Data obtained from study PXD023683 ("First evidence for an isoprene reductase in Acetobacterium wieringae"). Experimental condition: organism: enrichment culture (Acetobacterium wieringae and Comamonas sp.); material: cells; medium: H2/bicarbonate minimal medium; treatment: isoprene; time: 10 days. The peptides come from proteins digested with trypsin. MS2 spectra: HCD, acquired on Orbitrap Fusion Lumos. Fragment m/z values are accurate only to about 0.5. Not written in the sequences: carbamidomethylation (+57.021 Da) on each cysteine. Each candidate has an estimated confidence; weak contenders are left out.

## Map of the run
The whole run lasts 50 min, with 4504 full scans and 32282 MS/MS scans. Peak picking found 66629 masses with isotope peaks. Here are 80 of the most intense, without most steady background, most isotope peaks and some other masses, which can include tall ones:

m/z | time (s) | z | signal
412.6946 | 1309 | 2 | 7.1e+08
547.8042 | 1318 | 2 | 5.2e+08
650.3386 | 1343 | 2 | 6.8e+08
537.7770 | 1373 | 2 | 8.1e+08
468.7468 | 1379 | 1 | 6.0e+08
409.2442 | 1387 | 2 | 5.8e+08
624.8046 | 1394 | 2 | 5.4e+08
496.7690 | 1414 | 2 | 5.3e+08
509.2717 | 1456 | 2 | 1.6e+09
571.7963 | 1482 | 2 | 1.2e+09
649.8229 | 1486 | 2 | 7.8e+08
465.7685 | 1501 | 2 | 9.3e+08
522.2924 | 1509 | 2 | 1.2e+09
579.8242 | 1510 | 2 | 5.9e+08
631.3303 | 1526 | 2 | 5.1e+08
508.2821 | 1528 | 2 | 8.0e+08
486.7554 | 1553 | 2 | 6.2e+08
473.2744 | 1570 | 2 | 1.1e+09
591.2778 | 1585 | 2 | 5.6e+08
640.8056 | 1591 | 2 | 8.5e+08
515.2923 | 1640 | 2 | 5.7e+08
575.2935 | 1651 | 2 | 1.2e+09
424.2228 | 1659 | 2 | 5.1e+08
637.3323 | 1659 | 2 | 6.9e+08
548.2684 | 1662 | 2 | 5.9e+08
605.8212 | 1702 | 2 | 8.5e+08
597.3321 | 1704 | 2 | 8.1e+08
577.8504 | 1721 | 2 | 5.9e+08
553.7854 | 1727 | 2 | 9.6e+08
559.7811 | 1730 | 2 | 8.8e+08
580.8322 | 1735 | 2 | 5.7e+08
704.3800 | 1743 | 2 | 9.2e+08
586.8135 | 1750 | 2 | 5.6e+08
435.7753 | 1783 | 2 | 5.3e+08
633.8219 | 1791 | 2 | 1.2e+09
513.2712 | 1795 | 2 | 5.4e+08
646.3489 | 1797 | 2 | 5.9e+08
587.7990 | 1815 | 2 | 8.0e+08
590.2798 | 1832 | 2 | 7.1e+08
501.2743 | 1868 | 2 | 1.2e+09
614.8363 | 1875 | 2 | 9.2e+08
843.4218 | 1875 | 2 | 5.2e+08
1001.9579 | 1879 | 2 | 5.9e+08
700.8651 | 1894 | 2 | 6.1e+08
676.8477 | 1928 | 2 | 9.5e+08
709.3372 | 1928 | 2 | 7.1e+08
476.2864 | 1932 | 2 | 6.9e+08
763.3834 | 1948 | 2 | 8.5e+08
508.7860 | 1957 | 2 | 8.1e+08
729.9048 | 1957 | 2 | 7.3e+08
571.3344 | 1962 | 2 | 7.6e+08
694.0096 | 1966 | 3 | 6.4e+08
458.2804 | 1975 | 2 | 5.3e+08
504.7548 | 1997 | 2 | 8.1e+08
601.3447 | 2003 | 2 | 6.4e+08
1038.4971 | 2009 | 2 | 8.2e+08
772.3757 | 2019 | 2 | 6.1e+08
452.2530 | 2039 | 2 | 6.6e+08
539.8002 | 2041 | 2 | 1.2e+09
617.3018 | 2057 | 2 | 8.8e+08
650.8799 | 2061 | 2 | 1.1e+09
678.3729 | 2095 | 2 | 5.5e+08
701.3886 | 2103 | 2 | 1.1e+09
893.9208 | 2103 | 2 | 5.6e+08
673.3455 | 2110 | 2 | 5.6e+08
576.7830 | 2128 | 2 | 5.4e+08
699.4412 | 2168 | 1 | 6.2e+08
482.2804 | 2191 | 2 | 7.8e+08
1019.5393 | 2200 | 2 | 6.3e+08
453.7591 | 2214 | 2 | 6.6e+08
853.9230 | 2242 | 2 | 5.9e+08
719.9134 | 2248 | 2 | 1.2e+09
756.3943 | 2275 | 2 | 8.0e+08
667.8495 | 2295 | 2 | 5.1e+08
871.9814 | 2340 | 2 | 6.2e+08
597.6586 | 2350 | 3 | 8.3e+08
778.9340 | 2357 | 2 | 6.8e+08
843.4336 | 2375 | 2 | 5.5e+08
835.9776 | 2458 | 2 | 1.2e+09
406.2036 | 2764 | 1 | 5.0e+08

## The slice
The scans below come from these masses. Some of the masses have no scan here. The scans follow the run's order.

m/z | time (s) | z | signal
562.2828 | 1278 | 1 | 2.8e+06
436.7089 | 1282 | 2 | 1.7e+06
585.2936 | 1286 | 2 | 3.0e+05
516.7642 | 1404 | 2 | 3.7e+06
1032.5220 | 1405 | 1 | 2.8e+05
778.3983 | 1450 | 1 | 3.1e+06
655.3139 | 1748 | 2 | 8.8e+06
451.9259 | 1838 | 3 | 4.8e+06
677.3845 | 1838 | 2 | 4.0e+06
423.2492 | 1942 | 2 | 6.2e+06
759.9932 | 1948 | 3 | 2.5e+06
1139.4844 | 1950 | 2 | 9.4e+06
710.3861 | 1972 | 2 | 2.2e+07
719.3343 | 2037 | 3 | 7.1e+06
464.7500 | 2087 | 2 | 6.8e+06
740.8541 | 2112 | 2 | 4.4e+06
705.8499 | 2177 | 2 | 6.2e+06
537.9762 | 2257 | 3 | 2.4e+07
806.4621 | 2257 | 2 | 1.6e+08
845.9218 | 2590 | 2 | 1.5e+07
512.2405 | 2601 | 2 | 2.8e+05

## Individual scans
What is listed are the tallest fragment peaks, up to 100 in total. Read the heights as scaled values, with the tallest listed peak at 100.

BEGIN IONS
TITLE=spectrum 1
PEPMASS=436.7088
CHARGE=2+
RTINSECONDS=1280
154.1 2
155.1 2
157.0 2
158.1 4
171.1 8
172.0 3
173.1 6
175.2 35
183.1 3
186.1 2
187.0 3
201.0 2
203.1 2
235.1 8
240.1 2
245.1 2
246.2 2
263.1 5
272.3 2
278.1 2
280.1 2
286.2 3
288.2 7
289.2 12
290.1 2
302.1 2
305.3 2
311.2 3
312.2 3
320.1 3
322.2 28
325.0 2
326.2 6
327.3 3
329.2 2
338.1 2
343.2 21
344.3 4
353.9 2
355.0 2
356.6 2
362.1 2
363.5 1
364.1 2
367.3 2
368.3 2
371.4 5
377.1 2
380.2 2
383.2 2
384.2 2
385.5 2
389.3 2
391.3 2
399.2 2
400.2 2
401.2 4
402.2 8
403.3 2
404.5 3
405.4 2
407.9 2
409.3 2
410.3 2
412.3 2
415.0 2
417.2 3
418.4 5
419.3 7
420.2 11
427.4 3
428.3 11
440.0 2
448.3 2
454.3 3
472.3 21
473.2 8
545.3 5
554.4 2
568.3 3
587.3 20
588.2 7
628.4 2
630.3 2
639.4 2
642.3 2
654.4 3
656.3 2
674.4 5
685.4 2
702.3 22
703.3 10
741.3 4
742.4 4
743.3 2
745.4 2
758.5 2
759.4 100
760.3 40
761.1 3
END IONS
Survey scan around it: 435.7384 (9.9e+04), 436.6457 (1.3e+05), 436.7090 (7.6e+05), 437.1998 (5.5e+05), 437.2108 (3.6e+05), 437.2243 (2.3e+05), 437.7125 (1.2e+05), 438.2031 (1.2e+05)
Match: IGDDEPAR (prob. 0.99)
Assigned peaks: y7 759.4 | y7 isotope 760.3 | y1 175.2 | y6 702.3 | y4 472.3 | y3 343.2 | y5 587.3 | y6 isotope 703.3 | y4 isotope 473.2 | b2 171.1 | y5 isotope 588.2 | y3-NH3 326.2 | y7-H2O 741.3 | b4 401.2 | y1-NH3 158.1 | y4-H2O 454.3 | b3 286.2 | b4-H2O 383.2

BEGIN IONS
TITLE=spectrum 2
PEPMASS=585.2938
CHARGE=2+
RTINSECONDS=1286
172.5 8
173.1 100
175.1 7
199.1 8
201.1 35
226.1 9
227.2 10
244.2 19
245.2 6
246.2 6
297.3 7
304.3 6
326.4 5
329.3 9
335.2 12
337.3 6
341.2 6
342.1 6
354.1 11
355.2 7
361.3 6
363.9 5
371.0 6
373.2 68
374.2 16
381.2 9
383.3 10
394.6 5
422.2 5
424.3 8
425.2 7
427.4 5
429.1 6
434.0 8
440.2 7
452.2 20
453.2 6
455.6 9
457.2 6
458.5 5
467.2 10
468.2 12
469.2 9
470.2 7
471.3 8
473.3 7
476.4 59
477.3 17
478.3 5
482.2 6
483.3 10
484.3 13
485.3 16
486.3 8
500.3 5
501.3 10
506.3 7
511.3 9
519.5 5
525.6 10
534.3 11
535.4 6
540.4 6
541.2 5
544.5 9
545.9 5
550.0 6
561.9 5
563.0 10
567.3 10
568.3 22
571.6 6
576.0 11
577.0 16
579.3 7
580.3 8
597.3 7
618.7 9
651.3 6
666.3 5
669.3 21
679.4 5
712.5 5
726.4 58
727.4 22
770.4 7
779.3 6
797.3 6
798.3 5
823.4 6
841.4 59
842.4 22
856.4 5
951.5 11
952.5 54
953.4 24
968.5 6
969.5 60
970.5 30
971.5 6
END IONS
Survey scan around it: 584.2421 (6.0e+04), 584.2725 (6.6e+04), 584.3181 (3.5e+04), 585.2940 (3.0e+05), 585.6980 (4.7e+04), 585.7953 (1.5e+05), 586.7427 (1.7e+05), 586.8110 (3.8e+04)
Match: TVQN(+0.98)GPAQPEK (prob. 0.90)
Assigned peaks: a2 173.1 | y3 373.2 | y9 969.5 | y9-H2O++ 476.4 | y8 841.4 | y7 726.4 | y9-NH3 952.5 | b2 201.1 | y9 isotope 970.5 | y9-NH3 isotope 953.4 | y8 isotope 842.4 | y7 isotope 727.4 | y6 or b7 669.3 | y9++ 485.3 | y3 isotope 374.2 | y4-NH3 or b5-NH3 484.3 | y6++ 335.2 | y9-H2O 951.5 | b5-H2O or y4-H2O 483.3 | y4 501.3 | b3 329.3 | b6-H2O 580.3 | a5 473.3 | b8 797.3 | y8-H2O 823.4 | b8-H2O 779.3

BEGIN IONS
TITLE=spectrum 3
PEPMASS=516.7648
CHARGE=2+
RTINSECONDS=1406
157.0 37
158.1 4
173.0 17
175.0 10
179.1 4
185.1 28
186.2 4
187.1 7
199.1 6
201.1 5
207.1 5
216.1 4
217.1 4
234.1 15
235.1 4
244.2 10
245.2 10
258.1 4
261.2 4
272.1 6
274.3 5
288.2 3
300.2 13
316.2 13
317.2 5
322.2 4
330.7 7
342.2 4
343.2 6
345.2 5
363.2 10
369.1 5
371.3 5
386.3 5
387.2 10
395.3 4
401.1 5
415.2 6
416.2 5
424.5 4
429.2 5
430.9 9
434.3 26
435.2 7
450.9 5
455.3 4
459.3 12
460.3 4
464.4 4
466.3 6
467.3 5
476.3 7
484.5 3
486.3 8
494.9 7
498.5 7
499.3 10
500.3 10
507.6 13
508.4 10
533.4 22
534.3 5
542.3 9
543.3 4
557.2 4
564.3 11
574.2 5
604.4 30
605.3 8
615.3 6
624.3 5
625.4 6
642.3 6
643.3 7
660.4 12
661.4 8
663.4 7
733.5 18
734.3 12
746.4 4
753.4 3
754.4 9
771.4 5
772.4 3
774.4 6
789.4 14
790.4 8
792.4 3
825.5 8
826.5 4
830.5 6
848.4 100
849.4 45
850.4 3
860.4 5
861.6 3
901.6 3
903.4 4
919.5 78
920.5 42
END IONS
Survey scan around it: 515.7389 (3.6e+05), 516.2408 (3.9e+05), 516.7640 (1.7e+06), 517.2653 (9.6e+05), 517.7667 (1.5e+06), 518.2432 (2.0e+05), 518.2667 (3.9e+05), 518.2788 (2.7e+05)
Match: IADEAVAESK (prob. 0.99)
Assigned peaks: y8 848.4 | y9 919.5 | y8 isotope 849.4 | y9 isotope 920.5 | a2 157.0 | y6 604.4 | b2 185.1 | y4 434.3 | y5 533.4 | y7 733.5 | y2 234.1 | b3 300.2 | b5 500.3 | y3 363.2 | y6 isotope 605.3 | y4 isotope 435.2 | y8-H2O 830.5 | y3-H2O 345.2 | y5 isotope 534.3 | b4 429.2

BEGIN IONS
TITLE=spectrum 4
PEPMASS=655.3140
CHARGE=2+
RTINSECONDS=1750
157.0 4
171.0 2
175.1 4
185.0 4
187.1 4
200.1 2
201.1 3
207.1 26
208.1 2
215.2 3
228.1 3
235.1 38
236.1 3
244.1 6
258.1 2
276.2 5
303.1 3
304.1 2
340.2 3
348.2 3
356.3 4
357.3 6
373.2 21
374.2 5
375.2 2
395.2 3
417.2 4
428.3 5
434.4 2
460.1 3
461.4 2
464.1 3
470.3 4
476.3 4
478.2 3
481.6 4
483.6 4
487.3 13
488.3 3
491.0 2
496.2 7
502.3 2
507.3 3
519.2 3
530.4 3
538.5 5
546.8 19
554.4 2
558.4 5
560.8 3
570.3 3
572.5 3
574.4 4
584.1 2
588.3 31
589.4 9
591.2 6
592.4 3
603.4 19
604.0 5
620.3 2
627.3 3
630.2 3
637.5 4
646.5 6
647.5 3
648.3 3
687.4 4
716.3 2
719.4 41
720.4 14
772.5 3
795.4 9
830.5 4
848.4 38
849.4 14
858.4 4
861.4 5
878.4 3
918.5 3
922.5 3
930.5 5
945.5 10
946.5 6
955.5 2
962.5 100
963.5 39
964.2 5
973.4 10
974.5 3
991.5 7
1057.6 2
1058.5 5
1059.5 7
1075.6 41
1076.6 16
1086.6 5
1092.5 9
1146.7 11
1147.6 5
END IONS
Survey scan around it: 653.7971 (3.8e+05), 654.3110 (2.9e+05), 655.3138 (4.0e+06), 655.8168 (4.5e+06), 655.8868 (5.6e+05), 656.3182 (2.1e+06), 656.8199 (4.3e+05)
Match: YAINEMTNPTR (prob. 0.99)
Assigned peaks: y8 962.5 | y6 719.4 | y9 1075.6 | y8 isotope 963.5 | y7 848.4 | b2 235.1 | y5 588.3 | a2 207.1 | y3 373.2 | y9 isotope 1076.6 | y7 isotope 849.4 | y6 isotope 720.4 | y4 487.3 | y10 1146.7 | y8-NH3 945.5 | y5 isotope 589.4 | a7 795.4 | y8-NH3 isotope 946.5 | y10 isotope 1147.6 | y9-NH3 1058.5 | y2 276.2 | y3 isotope 374.2 | y4-NH3 470.3 | y1 175.1 | y7-H2O 830.5 | y5-H2O 570.3 | y4 isotope 488.3 | b3 348.2 | y9-H2O 1057.6

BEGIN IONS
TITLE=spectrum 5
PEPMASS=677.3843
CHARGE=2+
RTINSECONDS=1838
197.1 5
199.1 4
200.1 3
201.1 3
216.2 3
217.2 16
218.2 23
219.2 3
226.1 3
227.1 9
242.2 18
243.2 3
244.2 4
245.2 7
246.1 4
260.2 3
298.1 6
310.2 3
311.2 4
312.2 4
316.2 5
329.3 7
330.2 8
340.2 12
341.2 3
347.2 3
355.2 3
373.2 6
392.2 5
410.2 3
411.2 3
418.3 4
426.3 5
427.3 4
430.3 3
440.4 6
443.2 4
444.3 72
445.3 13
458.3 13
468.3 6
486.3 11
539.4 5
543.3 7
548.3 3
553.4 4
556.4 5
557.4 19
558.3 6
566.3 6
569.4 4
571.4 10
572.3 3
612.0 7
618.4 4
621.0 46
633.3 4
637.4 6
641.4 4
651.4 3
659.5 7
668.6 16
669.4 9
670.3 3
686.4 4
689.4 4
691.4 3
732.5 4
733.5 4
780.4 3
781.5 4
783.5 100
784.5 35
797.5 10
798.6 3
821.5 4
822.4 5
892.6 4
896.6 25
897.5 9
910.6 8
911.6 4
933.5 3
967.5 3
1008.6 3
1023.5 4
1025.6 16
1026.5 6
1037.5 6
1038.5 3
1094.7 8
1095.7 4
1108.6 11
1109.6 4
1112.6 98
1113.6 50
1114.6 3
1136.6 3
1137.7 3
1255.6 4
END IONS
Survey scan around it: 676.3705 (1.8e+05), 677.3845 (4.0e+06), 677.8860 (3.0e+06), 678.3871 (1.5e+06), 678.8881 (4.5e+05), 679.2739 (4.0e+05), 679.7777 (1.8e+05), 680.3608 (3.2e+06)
Match: IKSELPELPEAK (prob. 0.99)
Assigned peaks: y7 783.5 | y10 1112.6 | y4 444.3 | y10 isotope 1113.6 | y11++ 621.0 | y7 isotope 784.5 | y8 896.6 | y2 218.2 | y5 557.4 | b2 242.2 | precursor-H2O++ 668.6 | y9 1025.6 | b4 458.3 | y4 isotope 445.3 | a10 1108.6 | b5 571.4 | b7 797.5 | y8 isotope 897.5 | y3-NH3 330.2 | b8 910.6 | y10-H2O 1094.7 | a5 543.3 | y9 isotope 1026.5 | y5 isotope 558.3 | y5-H2O 539.4 | y4-H2O 426.3 | b3-H2O 311.2 | y6 686.4 | b8 isotope 911.6 | b8-H2O 892.6 | b5-H2O 553.4 | b10 1136.6 | b5 isotope 572.3 | y9-NH3 1008.6 | y2-NH3 201.1 | b7 isotope 798.6 | a4 430.3 | y3 347.2 | b10 isotope 1137.7 | b6-NH3 651.4 | b7-NH3 780.4

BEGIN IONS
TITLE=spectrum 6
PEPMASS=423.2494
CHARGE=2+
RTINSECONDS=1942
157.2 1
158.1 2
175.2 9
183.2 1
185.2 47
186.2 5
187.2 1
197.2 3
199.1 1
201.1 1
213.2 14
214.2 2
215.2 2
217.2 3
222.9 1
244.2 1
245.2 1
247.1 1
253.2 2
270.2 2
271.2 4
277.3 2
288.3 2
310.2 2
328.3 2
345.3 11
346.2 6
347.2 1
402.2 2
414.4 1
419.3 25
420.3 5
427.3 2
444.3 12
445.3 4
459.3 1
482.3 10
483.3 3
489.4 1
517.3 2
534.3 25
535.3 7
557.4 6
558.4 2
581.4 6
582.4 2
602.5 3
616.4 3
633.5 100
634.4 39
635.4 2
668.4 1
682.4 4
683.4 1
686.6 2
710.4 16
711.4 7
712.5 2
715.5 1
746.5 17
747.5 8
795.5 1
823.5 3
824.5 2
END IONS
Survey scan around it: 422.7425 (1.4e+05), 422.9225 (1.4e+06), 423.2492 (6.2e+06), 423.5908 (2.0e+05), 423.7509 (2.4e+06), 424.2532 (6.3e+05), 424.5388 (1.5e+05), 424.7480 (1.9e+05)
Match: VIVDMIR (prob. 0.99)
Assigned peaks: y5 633.5 | a2 185.2 | y5 isotope 634.4 | y3 419.3 | y4 534.3 | y6 746.5 | b2 213.2 | y1 175.2 | y6 isotope 747.5 | y4 isotope 535.3 | y3 isotope 420.3 | y2-NH3 271.2 | y5-NH3 616.4 | y3-NH3 402.2 | y2 288.3 | y4-NH3 517.3

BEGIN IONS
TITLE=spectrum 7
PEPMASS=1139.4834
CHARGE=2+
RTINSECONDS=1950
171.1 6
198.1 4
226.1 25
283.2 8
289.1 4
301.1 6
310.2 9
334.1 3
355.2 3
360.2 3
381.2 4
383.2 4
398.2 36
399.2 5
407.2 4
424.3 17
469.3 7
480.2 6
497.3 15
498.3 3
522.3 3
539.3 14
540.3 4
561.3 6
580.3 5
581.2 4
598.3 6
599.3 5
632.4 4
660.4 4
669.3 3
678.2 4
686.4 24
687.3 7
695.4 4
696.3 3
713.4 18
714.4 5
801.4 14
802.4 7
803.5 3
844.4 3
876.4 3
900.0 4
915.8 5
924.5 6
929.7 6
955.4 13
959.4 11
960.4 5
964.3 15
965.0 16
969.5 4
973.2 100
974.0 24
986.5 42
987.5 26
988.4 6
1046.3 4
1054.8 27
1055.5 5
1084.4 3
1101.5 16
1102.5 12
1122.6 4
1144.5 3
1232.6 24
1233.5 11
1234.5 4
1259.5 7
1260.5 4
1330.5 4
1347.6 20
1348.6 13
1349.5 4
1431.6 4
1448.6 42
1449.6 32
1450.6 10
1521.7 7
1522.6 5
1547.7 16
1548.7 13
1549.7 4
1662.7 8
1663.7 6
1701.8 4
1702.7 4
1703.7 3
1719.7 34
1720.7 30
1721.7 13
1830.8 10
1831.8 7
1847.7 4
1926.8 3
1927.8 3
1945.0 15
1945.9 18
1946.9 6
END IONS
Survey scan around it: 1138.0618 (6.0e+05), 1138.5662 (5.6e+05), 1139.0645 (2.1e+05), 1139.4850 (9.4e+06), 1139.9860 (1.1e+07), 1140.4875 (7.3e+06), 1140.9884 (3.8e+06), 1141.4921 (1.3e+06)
Match: VAYPQGDVTDMDGQDFDNYK (prob. 0.99)
Assigned peaks: y17++ 973.2 | y12 1448.6 | y8 986.5 | y15 1719.7 | y12 isotope 1449.6 | y15 isotope 1720.7 | y18++ 1054.8 | y8 isotope 987.5 | y5 686.4 | y10 1232.6 | y11 1347.6 | y17 isotope 1945.9 | b7-H2O 713.4 | y3 424.3 | y9 1101.5 | y13 1547.7 | y17 1945.0 | y4 539.3 | y6 801.4 | y11 isotope 1348.6 | y13 isotope 1548.7 | y9 isotope 1102.5 | y10 isotope 1233.5 | y16-NH3 1830.8 | y2 310.2 | y14 1662.7 | y5 isotope 687.3 | y16-NH3 isotope 1831.8 | y16++ 924.5 | b6-H2O 598.3 | b2 171.1 | y14 isotope 1663.7 | y15-NH3 1702.7 | y11-NH3 1330.5 | y8-NH3 969.5 | y12-NH3 1431.6 | y3-NH3 407.2 | y15-H2O 1701.8 | y4 isotope 540.3 | y17-H2O 1926.8 | y15-NH3 isotope 1703.7 | y9-NH3 1084.4 | y4-NH3 522.3 | b3 334.1 | y5-NH3 669.3

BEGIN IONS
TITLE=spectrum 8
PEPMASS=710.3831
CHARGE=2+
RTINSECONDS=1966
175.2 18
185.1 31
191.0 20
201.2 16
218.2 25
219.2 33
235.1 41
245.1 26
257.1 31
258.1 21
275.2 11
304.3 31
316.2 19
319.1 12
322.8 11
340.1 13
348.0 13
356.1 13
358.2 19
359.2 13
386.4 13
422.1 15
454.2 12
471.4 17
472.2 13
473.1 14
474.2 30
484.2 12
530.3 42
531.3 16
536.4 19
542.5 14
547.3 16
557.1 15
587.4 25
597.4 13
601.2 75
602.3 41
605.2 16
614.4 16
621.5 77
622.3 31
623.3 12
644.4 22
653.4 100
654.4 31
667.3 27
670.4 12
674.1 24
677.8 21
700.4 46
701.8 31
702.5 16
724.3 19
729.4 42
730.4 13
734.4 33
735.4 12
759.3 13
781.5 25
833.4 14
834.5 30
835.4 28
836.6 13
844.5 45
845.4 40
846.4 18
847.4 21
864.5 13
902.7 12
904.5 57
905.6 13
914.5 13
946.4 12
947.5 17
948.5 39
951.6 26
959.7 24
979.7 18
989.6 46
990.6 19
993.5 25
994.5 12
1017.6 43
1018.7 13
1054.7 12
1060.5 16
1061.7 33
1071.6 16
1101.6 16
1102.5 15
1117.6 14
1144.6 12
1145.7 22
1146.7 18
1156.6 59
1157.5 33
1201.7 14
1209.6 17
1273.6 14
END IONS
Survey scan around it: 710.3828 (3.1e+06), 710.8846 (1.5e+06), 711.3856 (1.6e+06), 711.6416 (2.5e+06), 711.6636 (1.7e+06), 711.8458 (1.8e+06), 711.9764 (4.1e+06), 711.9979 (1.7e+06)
Match: DRSDIIFGIQQK (prob. 0.90)
Assigned peaks: b8 904.5 | b6 700.4 | b9 1017.6 | y9 1061.7 | y2-H2O 257.1 | precursor-H2O++ 701.8 | b4 474.2 | b5 587.4 | b10 1145.7 | b7 847.4 | b10 isotope 1146.7 | y7 833.4 | b11 1273.6 | b9 isotope 1018.7 | b8 isotope 905.6 | y2 275.2

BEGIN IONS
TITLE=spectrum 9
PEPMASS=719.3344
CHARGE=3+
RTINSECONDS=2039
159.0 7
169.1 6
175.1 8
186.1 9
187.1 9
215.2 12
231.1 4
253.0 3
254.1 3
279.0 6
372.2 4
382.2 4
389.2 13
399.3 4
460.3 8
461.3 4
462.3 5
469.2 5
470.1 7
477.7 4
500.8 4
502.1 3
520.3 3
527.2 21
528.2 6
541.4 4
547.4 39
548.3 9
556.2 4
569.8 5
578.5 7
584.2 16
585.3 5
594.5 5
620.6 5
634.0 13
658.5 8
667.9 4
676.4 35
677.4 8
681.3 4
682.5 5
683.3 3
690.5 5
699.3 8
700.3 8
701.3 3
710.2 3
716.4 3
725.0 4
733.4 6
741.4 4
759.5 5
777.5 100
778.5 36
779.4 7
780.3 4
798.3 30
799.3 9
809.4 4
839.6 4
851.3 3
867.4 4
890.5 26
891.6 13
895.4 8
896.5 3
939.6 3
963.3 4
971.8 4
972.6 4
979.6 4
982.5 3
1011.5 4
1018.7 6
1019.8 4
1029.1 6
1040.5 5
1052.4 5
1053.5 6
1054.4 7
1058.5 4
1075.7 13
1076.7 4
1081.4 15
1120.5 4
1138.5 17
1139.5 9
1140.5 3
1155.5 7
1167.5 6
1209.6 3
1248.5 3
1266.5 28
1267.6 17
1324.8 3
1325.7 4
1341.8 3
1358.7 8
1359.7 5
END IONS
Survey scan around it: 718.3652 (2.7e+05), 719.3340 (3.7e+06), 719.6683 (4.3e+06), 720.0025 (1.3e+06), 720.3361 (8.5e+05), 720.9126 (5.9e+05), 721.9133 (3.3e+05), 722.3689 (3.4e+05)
Match: VDSDEHDPWGQITESATIR (prob. 0.99)
Assigned peaks: y7 777.5 | y5 547.4 | y7 isotope 778.5 | y6 676.4 | b7 798.3 | b11 1266.5 | y8 890.5 | b10 1138.5 | b11 isotope 1267.6 | b9 1081.4 | y10 1075.7 | b11++ 634.0 | y8 isotope 891.6 | b2 215.2 | b7 isotope 799.3 | y5 isotope 548.3 | b10 isotope 1139.5 | y6 isotope 677.4 | b8 895.4 | y12 1358.7 | y1 175.1 | y4 460.3 | y9 1018.7 | y18++ 1029.1 | b12++ 690.5 | b10++ 569.8 | y12 isotope 1359.7 | y9 isotope 1019.8 | y10 isotope 1076.7 | b9++ 541.4 | b10-H2O 1120.5 | b11-H2O 1248.5 | b8 isotope 896.5

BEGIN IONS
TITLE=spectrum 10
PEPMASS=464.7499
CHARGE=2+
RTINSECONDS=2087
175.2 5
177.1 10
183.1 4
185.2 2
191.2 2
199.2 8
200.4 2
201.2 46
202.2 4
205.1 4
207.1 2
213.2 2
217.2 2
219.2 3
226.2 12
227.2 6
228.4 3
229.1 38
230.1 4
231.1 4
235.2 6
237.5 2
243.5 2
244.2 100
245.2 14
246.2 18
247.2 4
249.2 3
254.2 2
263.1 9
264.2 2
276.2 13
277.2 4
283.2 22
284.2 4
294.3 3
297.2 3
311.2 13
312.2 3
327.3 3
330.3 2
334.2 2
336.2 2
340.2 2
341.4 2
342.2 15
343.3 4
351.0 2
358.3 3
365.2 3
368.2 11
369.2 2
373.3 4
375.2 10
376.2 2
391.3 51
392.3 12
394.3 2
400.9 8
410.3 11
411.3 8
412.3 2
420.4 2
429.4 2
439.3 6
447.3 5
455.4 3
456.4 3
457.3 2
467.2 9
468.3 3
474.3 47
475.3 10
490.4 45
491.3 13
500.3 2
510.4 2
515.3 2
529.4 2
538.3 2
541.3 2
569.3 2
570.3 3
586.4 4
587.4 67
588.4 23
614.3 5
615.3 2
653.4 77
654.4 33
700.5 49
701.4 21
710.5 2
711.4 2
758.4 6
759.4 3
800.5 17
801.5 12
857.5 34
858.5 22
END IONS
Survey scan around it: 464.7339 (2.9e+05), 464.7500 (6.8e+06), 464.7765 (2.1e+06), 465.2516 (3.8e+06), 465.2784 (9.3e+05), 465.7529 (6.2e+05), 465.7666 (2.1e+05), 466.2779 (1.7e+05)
Match: AGFYVFPK (prob. 0.99)
Assigned peaks: y2 244.2 | y5 653.4 | y3 391.3 | y4 490.4 | y7 857.5 | y5 isotope 654.4 | y7 isotope 858.5 | y6 800.5 | y4 isotope 491.3 | b3 276.2 | y3 isotope 392.3 | y2-H2O 226.2 | y6++ 400.9 | b4 439.3 | y3-H2O 373.3 | y5++ 327.3

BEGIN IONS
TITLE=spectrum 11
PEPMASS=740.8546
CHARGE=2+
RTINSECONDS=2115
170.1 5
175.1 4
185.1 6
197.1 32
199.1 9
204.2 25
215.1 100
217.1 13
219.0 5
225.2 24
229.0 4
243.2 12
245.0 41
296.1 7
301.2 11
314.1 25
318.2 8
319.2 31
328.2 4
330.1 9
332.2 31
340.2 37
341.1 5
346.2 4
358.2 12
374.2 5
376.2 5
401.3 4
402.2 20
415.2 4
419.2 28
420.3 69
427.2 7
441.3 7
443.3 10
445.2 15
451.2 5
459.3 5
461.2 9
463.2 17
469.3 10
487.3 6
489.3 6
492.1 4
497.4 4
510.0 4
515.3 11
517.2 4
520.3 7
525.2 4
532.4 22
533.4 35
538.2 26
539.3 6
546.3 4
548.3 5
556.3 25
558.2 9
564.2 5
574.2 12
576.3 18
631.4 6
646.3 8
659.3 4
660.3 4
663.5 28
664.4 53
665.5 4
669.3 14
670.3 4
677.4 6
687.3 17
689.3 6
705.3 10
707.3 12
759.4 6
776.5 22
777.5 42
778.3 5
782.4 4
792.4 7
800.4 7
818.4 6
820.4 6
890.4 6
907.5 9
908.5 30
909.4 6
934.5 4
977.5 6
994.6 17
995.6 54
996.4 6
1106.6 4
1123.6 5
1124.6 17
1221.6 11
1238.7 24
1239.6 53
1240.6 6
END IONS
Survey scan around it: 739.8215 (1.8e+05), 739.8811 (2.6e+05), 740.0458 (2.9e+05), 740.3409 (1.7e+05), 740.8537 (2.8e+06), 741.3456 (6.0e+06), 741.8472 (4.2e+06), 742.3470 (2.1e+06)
Match: EIDESMLMITNGK (prob. 0.99)
Assigned peaks: a2 215.1 | b3-H2O 340.2 | y6++ 332.2 | y6 663.5 | y4 419.2 | y2 204.2 | b5-H2O 556.3 | b2-H2O 225.2 | y11 1238.7 | y7 776.5 | y5 532.4 | y4-NH3 402.2 | y9 994.6 | b6-H2O 687.3 | b5 574.2 | b2 243.2 | b3 358.2 | y5-NH3 515.3 | y11-NH3 1221.6 | y3-NH3 301.2 | b4-H2O 469.3 | b6 705.3 | y8 907.5 | y3 318.2 | b7-H2O 800.4 | y7-NH3 759.4 | b7 818.4 | a6 677.4 | b4 487.3 | a4 459.3 | y10 1123.6 | a5 546.3 | y4-H2O 401.3 | y10-NH3 1106.6

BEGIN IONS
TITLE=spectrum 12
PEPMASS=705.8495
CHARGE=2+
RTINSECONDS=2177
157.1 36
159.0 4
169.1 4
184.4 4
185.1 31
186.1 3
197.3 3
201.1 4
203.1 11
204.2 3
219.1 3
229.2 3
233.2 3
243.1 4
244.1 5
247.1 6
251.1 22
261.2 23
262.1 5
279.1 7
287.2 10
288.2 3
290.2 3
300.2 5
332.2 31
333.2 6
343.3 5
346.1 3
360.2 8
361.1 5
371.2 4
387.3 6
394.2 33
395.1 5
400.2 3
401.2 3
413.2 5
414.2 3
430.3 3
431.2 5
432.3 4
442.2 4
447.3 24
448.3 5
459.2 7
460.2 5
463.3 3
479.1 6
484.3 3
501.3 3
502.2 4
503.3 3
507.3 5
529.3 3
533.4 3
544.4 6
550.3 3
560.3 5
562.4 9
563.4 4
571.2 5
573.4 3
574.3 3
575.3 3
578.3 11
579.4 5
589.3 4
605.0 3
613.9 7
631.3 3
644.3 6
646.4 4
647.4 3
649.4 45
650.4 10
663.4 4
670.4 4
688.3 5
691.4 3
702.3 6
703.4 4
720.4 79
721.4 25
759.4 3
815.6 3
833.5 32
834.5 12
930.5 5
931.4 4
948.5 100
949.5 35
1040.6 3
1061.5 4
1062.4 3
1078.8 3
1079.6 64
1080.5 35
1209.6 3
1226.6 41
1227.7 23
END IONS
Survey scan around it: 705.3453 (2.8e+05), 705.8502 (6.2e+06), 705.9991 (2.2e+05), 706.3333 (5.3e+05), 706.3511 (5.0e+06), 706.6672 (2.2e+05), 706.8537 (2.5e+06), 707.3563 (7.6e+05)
Match: ALFMDIASDSVNK (prob. 0.99)
Assigned peaks: y9 948.5 | y7 720.4 | y10 1079.6 | y6 649.4 | y11 1226.6 | a2 157.1 | y10 isotope 1080.5 | y9 isotope 949.5 | y8 833.5 | b3 332.2 | b2 185.1 | y7 isotope 721.4 | y4 447.3 | y11 isotope 1227.7 | y2 261.2 | y8 isotope 834.5 | b5 578.3 | y6 isotope 650.4 | y5 562.4 | y3 360.2 | y5-H2O 544.4 | y7-H2O 702.3 | y4 isotope 448.3 | y3-NH3 343.3 | y9-H2O 930.5 | b5-H2O 560.3 | b5 isotope 579.4 | y2-NH3 244.1 | y10-H2O 1061.5 | a6 663.4 | y5 isotope 563.4 | y6-H2O 631.3 | b6 691.4 | b4 463.3 | y11-NH3 1209.6 | a5 550.3 | y4-NH3 430.3 | y8-H2O 815.6

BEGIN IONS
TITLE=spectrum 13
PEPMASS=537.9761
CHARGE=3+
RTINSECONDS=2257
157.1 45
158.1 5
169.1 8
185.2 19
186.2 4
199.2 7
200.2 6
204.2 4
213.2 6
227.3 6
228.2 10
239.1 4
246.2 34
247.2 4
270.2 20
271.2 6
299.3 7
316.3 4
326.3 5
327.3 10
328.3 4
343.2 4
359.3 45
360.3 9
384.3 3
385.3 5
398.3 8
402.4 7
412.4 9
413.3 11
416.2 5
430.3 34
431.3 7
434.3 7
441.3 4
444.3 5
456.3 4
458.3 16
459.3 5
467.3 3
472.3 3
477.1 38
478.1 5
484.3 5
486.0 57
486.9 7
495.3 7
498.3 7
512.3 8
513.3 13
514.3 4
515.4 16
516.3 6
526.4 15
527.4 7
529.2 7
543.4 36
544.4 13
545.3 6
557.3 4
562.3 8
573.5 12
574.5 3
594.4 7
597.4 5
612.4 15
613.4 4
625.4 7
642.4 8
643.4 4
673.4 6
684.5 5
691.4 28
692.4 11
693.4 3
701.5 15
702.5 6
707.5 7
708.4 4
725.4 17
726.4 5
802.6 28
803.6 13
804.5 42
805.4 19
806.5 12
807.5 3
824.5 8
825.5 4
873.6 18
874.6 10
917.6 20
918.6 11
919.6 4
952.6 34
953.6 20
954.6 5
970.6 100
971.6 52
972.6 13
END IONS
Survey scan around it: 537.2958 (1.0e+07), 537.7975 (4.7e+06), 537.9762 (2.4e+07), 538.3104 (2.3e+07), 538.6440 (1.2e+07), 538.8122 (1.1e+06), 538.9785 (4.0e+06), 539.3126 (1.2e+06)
Match: AIMNLVPATQDVIVK (prob. 0.99)
Assigned peaks: y9 970.6 | y9++ 486.0 | y9 isotope 971.6 | a2 157.1 | y3 359.3 | b5 543.4 | b4 430.3 | y2 246.2 | y7 802.6 | b2 185.2 | y8 873.6 | a5 515.4 | y4 458.3 | y6 701.5 | y10-H2O++ or b5-NH3 526.4 | b5 isotope 544.4 | y7 isotope 803.6 | y5 573.5 | b4-NH3 413.3 | y2-H2O 228.2 | y8 isotope 874.6 | y3 isotope 360.3 | b6 642.4 | b4 isotope 431.3 | b6-NH3 625.4 | y6 isotope 702.5 | y4 isotope 459.3 | b3 316.3 | b6 isotope 643.4 | y5 isotope 574.5

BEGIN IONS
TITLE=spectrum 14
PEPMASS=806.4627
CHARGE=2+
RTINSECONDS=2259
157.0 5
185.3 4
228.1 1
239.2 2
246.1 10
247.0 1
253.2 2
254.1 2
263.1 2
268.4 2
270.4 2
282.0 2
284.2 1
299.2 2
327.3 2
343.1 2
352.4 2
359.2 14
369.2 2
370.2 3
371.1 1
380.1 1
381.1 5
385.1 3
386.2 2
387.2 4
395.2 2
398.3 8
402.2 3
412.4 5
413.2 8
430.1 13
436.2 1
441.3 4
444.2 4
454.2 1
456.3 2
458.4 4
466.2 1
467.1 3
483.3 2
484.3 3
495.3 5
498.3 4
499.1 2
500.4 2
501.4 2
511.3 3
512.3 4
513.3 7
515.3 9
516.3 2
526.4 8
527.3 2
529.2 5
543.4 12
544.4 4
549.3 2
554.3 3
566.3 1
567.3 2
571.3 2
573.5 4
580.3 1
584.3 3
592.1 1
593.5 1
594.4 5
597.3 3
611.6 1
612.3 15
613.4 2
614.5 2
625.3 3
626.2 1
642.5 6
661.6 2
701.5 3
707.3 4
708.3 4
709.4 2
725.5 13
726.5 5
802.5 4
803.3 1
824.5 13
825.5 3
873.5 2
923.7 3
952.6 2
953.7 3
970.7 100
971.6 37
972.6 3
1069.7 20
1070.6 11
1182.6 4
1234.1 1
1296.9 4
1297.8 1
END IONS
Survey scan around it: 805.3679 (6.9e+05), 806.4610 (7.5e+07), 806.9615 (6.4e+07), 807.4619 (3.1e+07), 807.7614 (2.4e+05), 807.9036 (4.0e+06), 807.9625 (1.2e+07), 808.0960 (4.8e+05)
Same neutral mass as scan 13, at another charge and at about the same time. Recurring here: that scan's y2, y3, y4, y5, y6, y7, y8 and y9.
Match: AIMNLVPATQDVIVK (prob. 0.99)
Assigned peaks: y9 970.7 | y9 isotope 971.6 | y10 1069.7 | y3 359.2 | b4 430.1 | b5 543.4 | y10 isotope 1070.6 | y2 246.1 | a5 515.3 | b5-NH3 526.4 | b4-NH3 413.2 | b6 642.5 | y4 458.4 | b2 185.3 | y5 573.5 | y4-NH3 441.3 | y7 802.5 | b5 isotope 544.4 | y12 1296.9 | y11 1182.6 | y9-NH3 953.7 | b6-NH3 625.3 | y6 701.5 | a6 614.5 | y8 873.5 | b5-NH3 isotope 527.3 | b6-NH3 isotope 626.2 | y12 isotope 1297.8 | y7 isotope 803.3

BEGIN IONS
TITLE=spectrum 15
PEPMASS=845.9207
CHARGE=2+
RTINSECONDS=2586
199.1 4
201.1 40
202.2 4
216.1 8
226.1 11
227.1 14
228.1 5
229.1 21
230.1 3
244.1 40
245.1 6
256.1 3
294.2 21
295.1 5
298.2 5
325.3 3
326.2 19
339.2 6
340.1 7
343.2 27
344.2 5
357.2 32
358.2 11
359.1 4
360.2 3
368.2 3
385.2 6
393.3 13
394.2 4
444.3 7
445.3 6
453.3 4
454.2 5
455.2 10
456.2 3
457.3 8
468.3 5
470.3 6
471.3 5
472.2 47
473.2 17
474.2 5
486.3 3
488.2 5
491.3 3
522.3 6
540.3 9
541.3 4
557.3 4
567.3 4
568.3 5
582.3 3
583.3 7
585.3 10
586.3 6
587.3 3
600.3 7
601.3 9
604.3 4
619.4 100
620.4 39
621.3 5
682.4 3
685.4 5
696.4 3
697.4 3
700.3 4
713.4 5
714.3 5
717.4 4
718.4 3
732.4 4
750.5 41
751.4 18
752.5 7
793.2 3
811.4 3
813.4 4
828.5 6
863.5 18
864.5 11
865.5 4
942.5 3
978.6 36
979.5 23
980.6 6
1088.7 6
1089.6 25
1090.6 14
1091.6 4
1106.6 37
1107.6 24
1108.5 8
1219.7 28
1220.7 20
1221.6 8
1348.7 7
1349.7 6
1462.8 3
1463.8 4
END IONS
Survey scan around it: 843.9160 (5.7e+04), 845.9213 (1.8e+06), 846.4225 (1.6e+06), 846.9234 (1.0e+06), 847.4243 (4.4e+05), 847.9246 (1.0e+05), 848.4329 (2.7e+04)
Match: DINELQDIMPEVFK (prob. 0.99)
Assigned peaks: y5 619.4 | b4 472.2 | y6 750.5 | a2 201.1 | y5 isotope 620.4 | y9 1106.6 | y8 978.6 | y10 1219.7 | b3 343.2 | y9-NH3 1089.6 | y9 isotope 1107.6 | y8 isotope 979.5 | b2 229.1 | y2 294.2 | y10 isotope 1220.7 | b3-NH3 326.2 | y7 863.5 | y6 isotope 751.4 | b4 isotope 473.2 | y9-NH3 isotope 1090.6 | y3 393.3 | y7 isotope 864.5 | b4-NH3 455.2 | b5 585.3 | y5-H2O or y10-H2O++ 601.3 | a4 444.3 | y11 1348.7 | b7 828.5 | y11 isotope 1349.7 | y4 522.3 | b4-H2O 454.2 | b5-NH3 568.3 | a6 685.4 | b6 713.4 | a5 557.3 | y3 isotope 394.2 | b5-H2O 567.3 | b3-H2O 325.3 | b7-NH3 811.4 | b4-NH3 isotope 456.2 | b6-NH3 696.4 | y12 1462.8

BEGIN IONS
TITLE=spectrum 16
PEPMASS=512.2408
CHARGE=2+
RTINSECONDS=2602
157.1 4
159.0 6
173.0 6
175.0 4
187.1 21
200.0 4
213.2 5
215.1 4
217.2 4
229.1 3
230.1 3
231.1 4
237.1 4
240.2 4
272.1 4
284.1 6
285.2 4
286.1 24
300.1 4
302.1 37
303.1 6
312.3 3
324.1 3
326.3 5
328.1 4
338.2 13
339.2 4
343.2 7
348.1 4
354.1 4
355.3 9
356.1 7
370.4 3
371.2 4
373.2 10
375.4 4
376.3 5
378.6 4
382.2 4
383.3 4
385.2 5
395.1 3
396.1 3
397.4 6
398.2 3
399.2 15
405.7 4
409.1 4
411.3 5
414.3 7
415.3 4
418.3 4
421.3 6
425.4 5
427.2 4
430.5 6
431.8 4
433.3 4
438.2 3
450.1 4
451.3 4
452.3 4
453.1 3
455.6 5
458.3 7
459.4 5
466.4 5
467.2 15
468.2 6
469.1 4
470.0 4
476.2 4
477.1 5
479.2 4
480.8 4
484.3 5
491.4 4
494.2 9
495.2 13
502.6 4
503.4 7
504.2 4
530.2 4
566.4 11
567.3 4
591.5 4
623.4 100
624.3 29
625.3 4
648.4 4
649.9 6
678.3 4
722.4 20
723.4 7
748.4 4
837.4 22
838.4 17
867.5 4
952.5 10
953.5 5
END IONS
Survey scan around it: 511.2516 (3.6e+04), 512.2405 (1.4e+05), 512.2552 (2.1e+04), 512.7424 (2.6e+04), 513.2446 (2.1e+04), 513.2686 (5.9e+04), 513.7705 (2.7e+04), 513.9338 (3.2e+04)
Match: ADDVGVEYR (prob. 0.99)
Assigned peaks: y5 623.4 | b3 302.1 | y5 isotope 624.3 | y7 837.4 | b2 187.1 | y6 722.4 | y3 467.2 | y2 338.2 | y4 566.4 | y8 952.5 | a4 373.2 | b5 458.3 | y6 isotope 723.4 | b3-H2O 284.1 | y3 isotope 468.2 | y8 isotope 953.5 | y4 isotope 567.3 | y1-H2O 157.1

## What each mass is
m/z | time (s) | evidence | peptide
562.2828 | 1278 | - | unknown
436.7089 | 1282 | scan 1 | IGDDEPAR
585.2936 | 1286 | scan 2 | TVQN(+0.98)GPAQPEK
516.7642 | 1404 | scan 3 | IADEAVAESK
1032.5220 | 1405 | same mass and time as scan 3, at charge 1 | IADEAVAESK
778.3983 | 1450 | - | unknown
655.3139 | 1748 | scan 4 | YAINEMTNPTR
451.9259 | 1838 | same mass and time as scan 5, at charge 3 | IKSELPELPEAK
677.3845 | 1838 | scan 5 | IKSELPELPEAK
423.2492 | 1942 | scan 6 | VIVDMIR
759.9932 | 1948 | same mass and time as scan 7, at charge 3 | VAYPQGDVTDMDGQDFDNYK
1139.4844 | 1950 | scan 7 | VAYPQGDVTDMDGQDFDNYK
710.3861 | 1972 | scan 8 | DRSDIIFGIQQK
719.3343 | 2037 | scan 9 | VDSDEHDPWGQITESATIR
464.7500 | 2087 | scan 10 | AGFYVFPK
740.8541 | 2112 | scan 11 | EIDESMLMITNGK
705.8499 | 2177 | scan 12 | ALFMDIASDSVNK
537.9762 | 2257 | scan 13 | AIMNLVPATQDVIVK
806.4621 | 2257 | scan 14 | AIMNLVPATQDVIVK
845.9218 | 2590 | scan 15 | DINELQDIMPEVFK
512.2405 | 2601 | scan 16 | ADDVGVEYR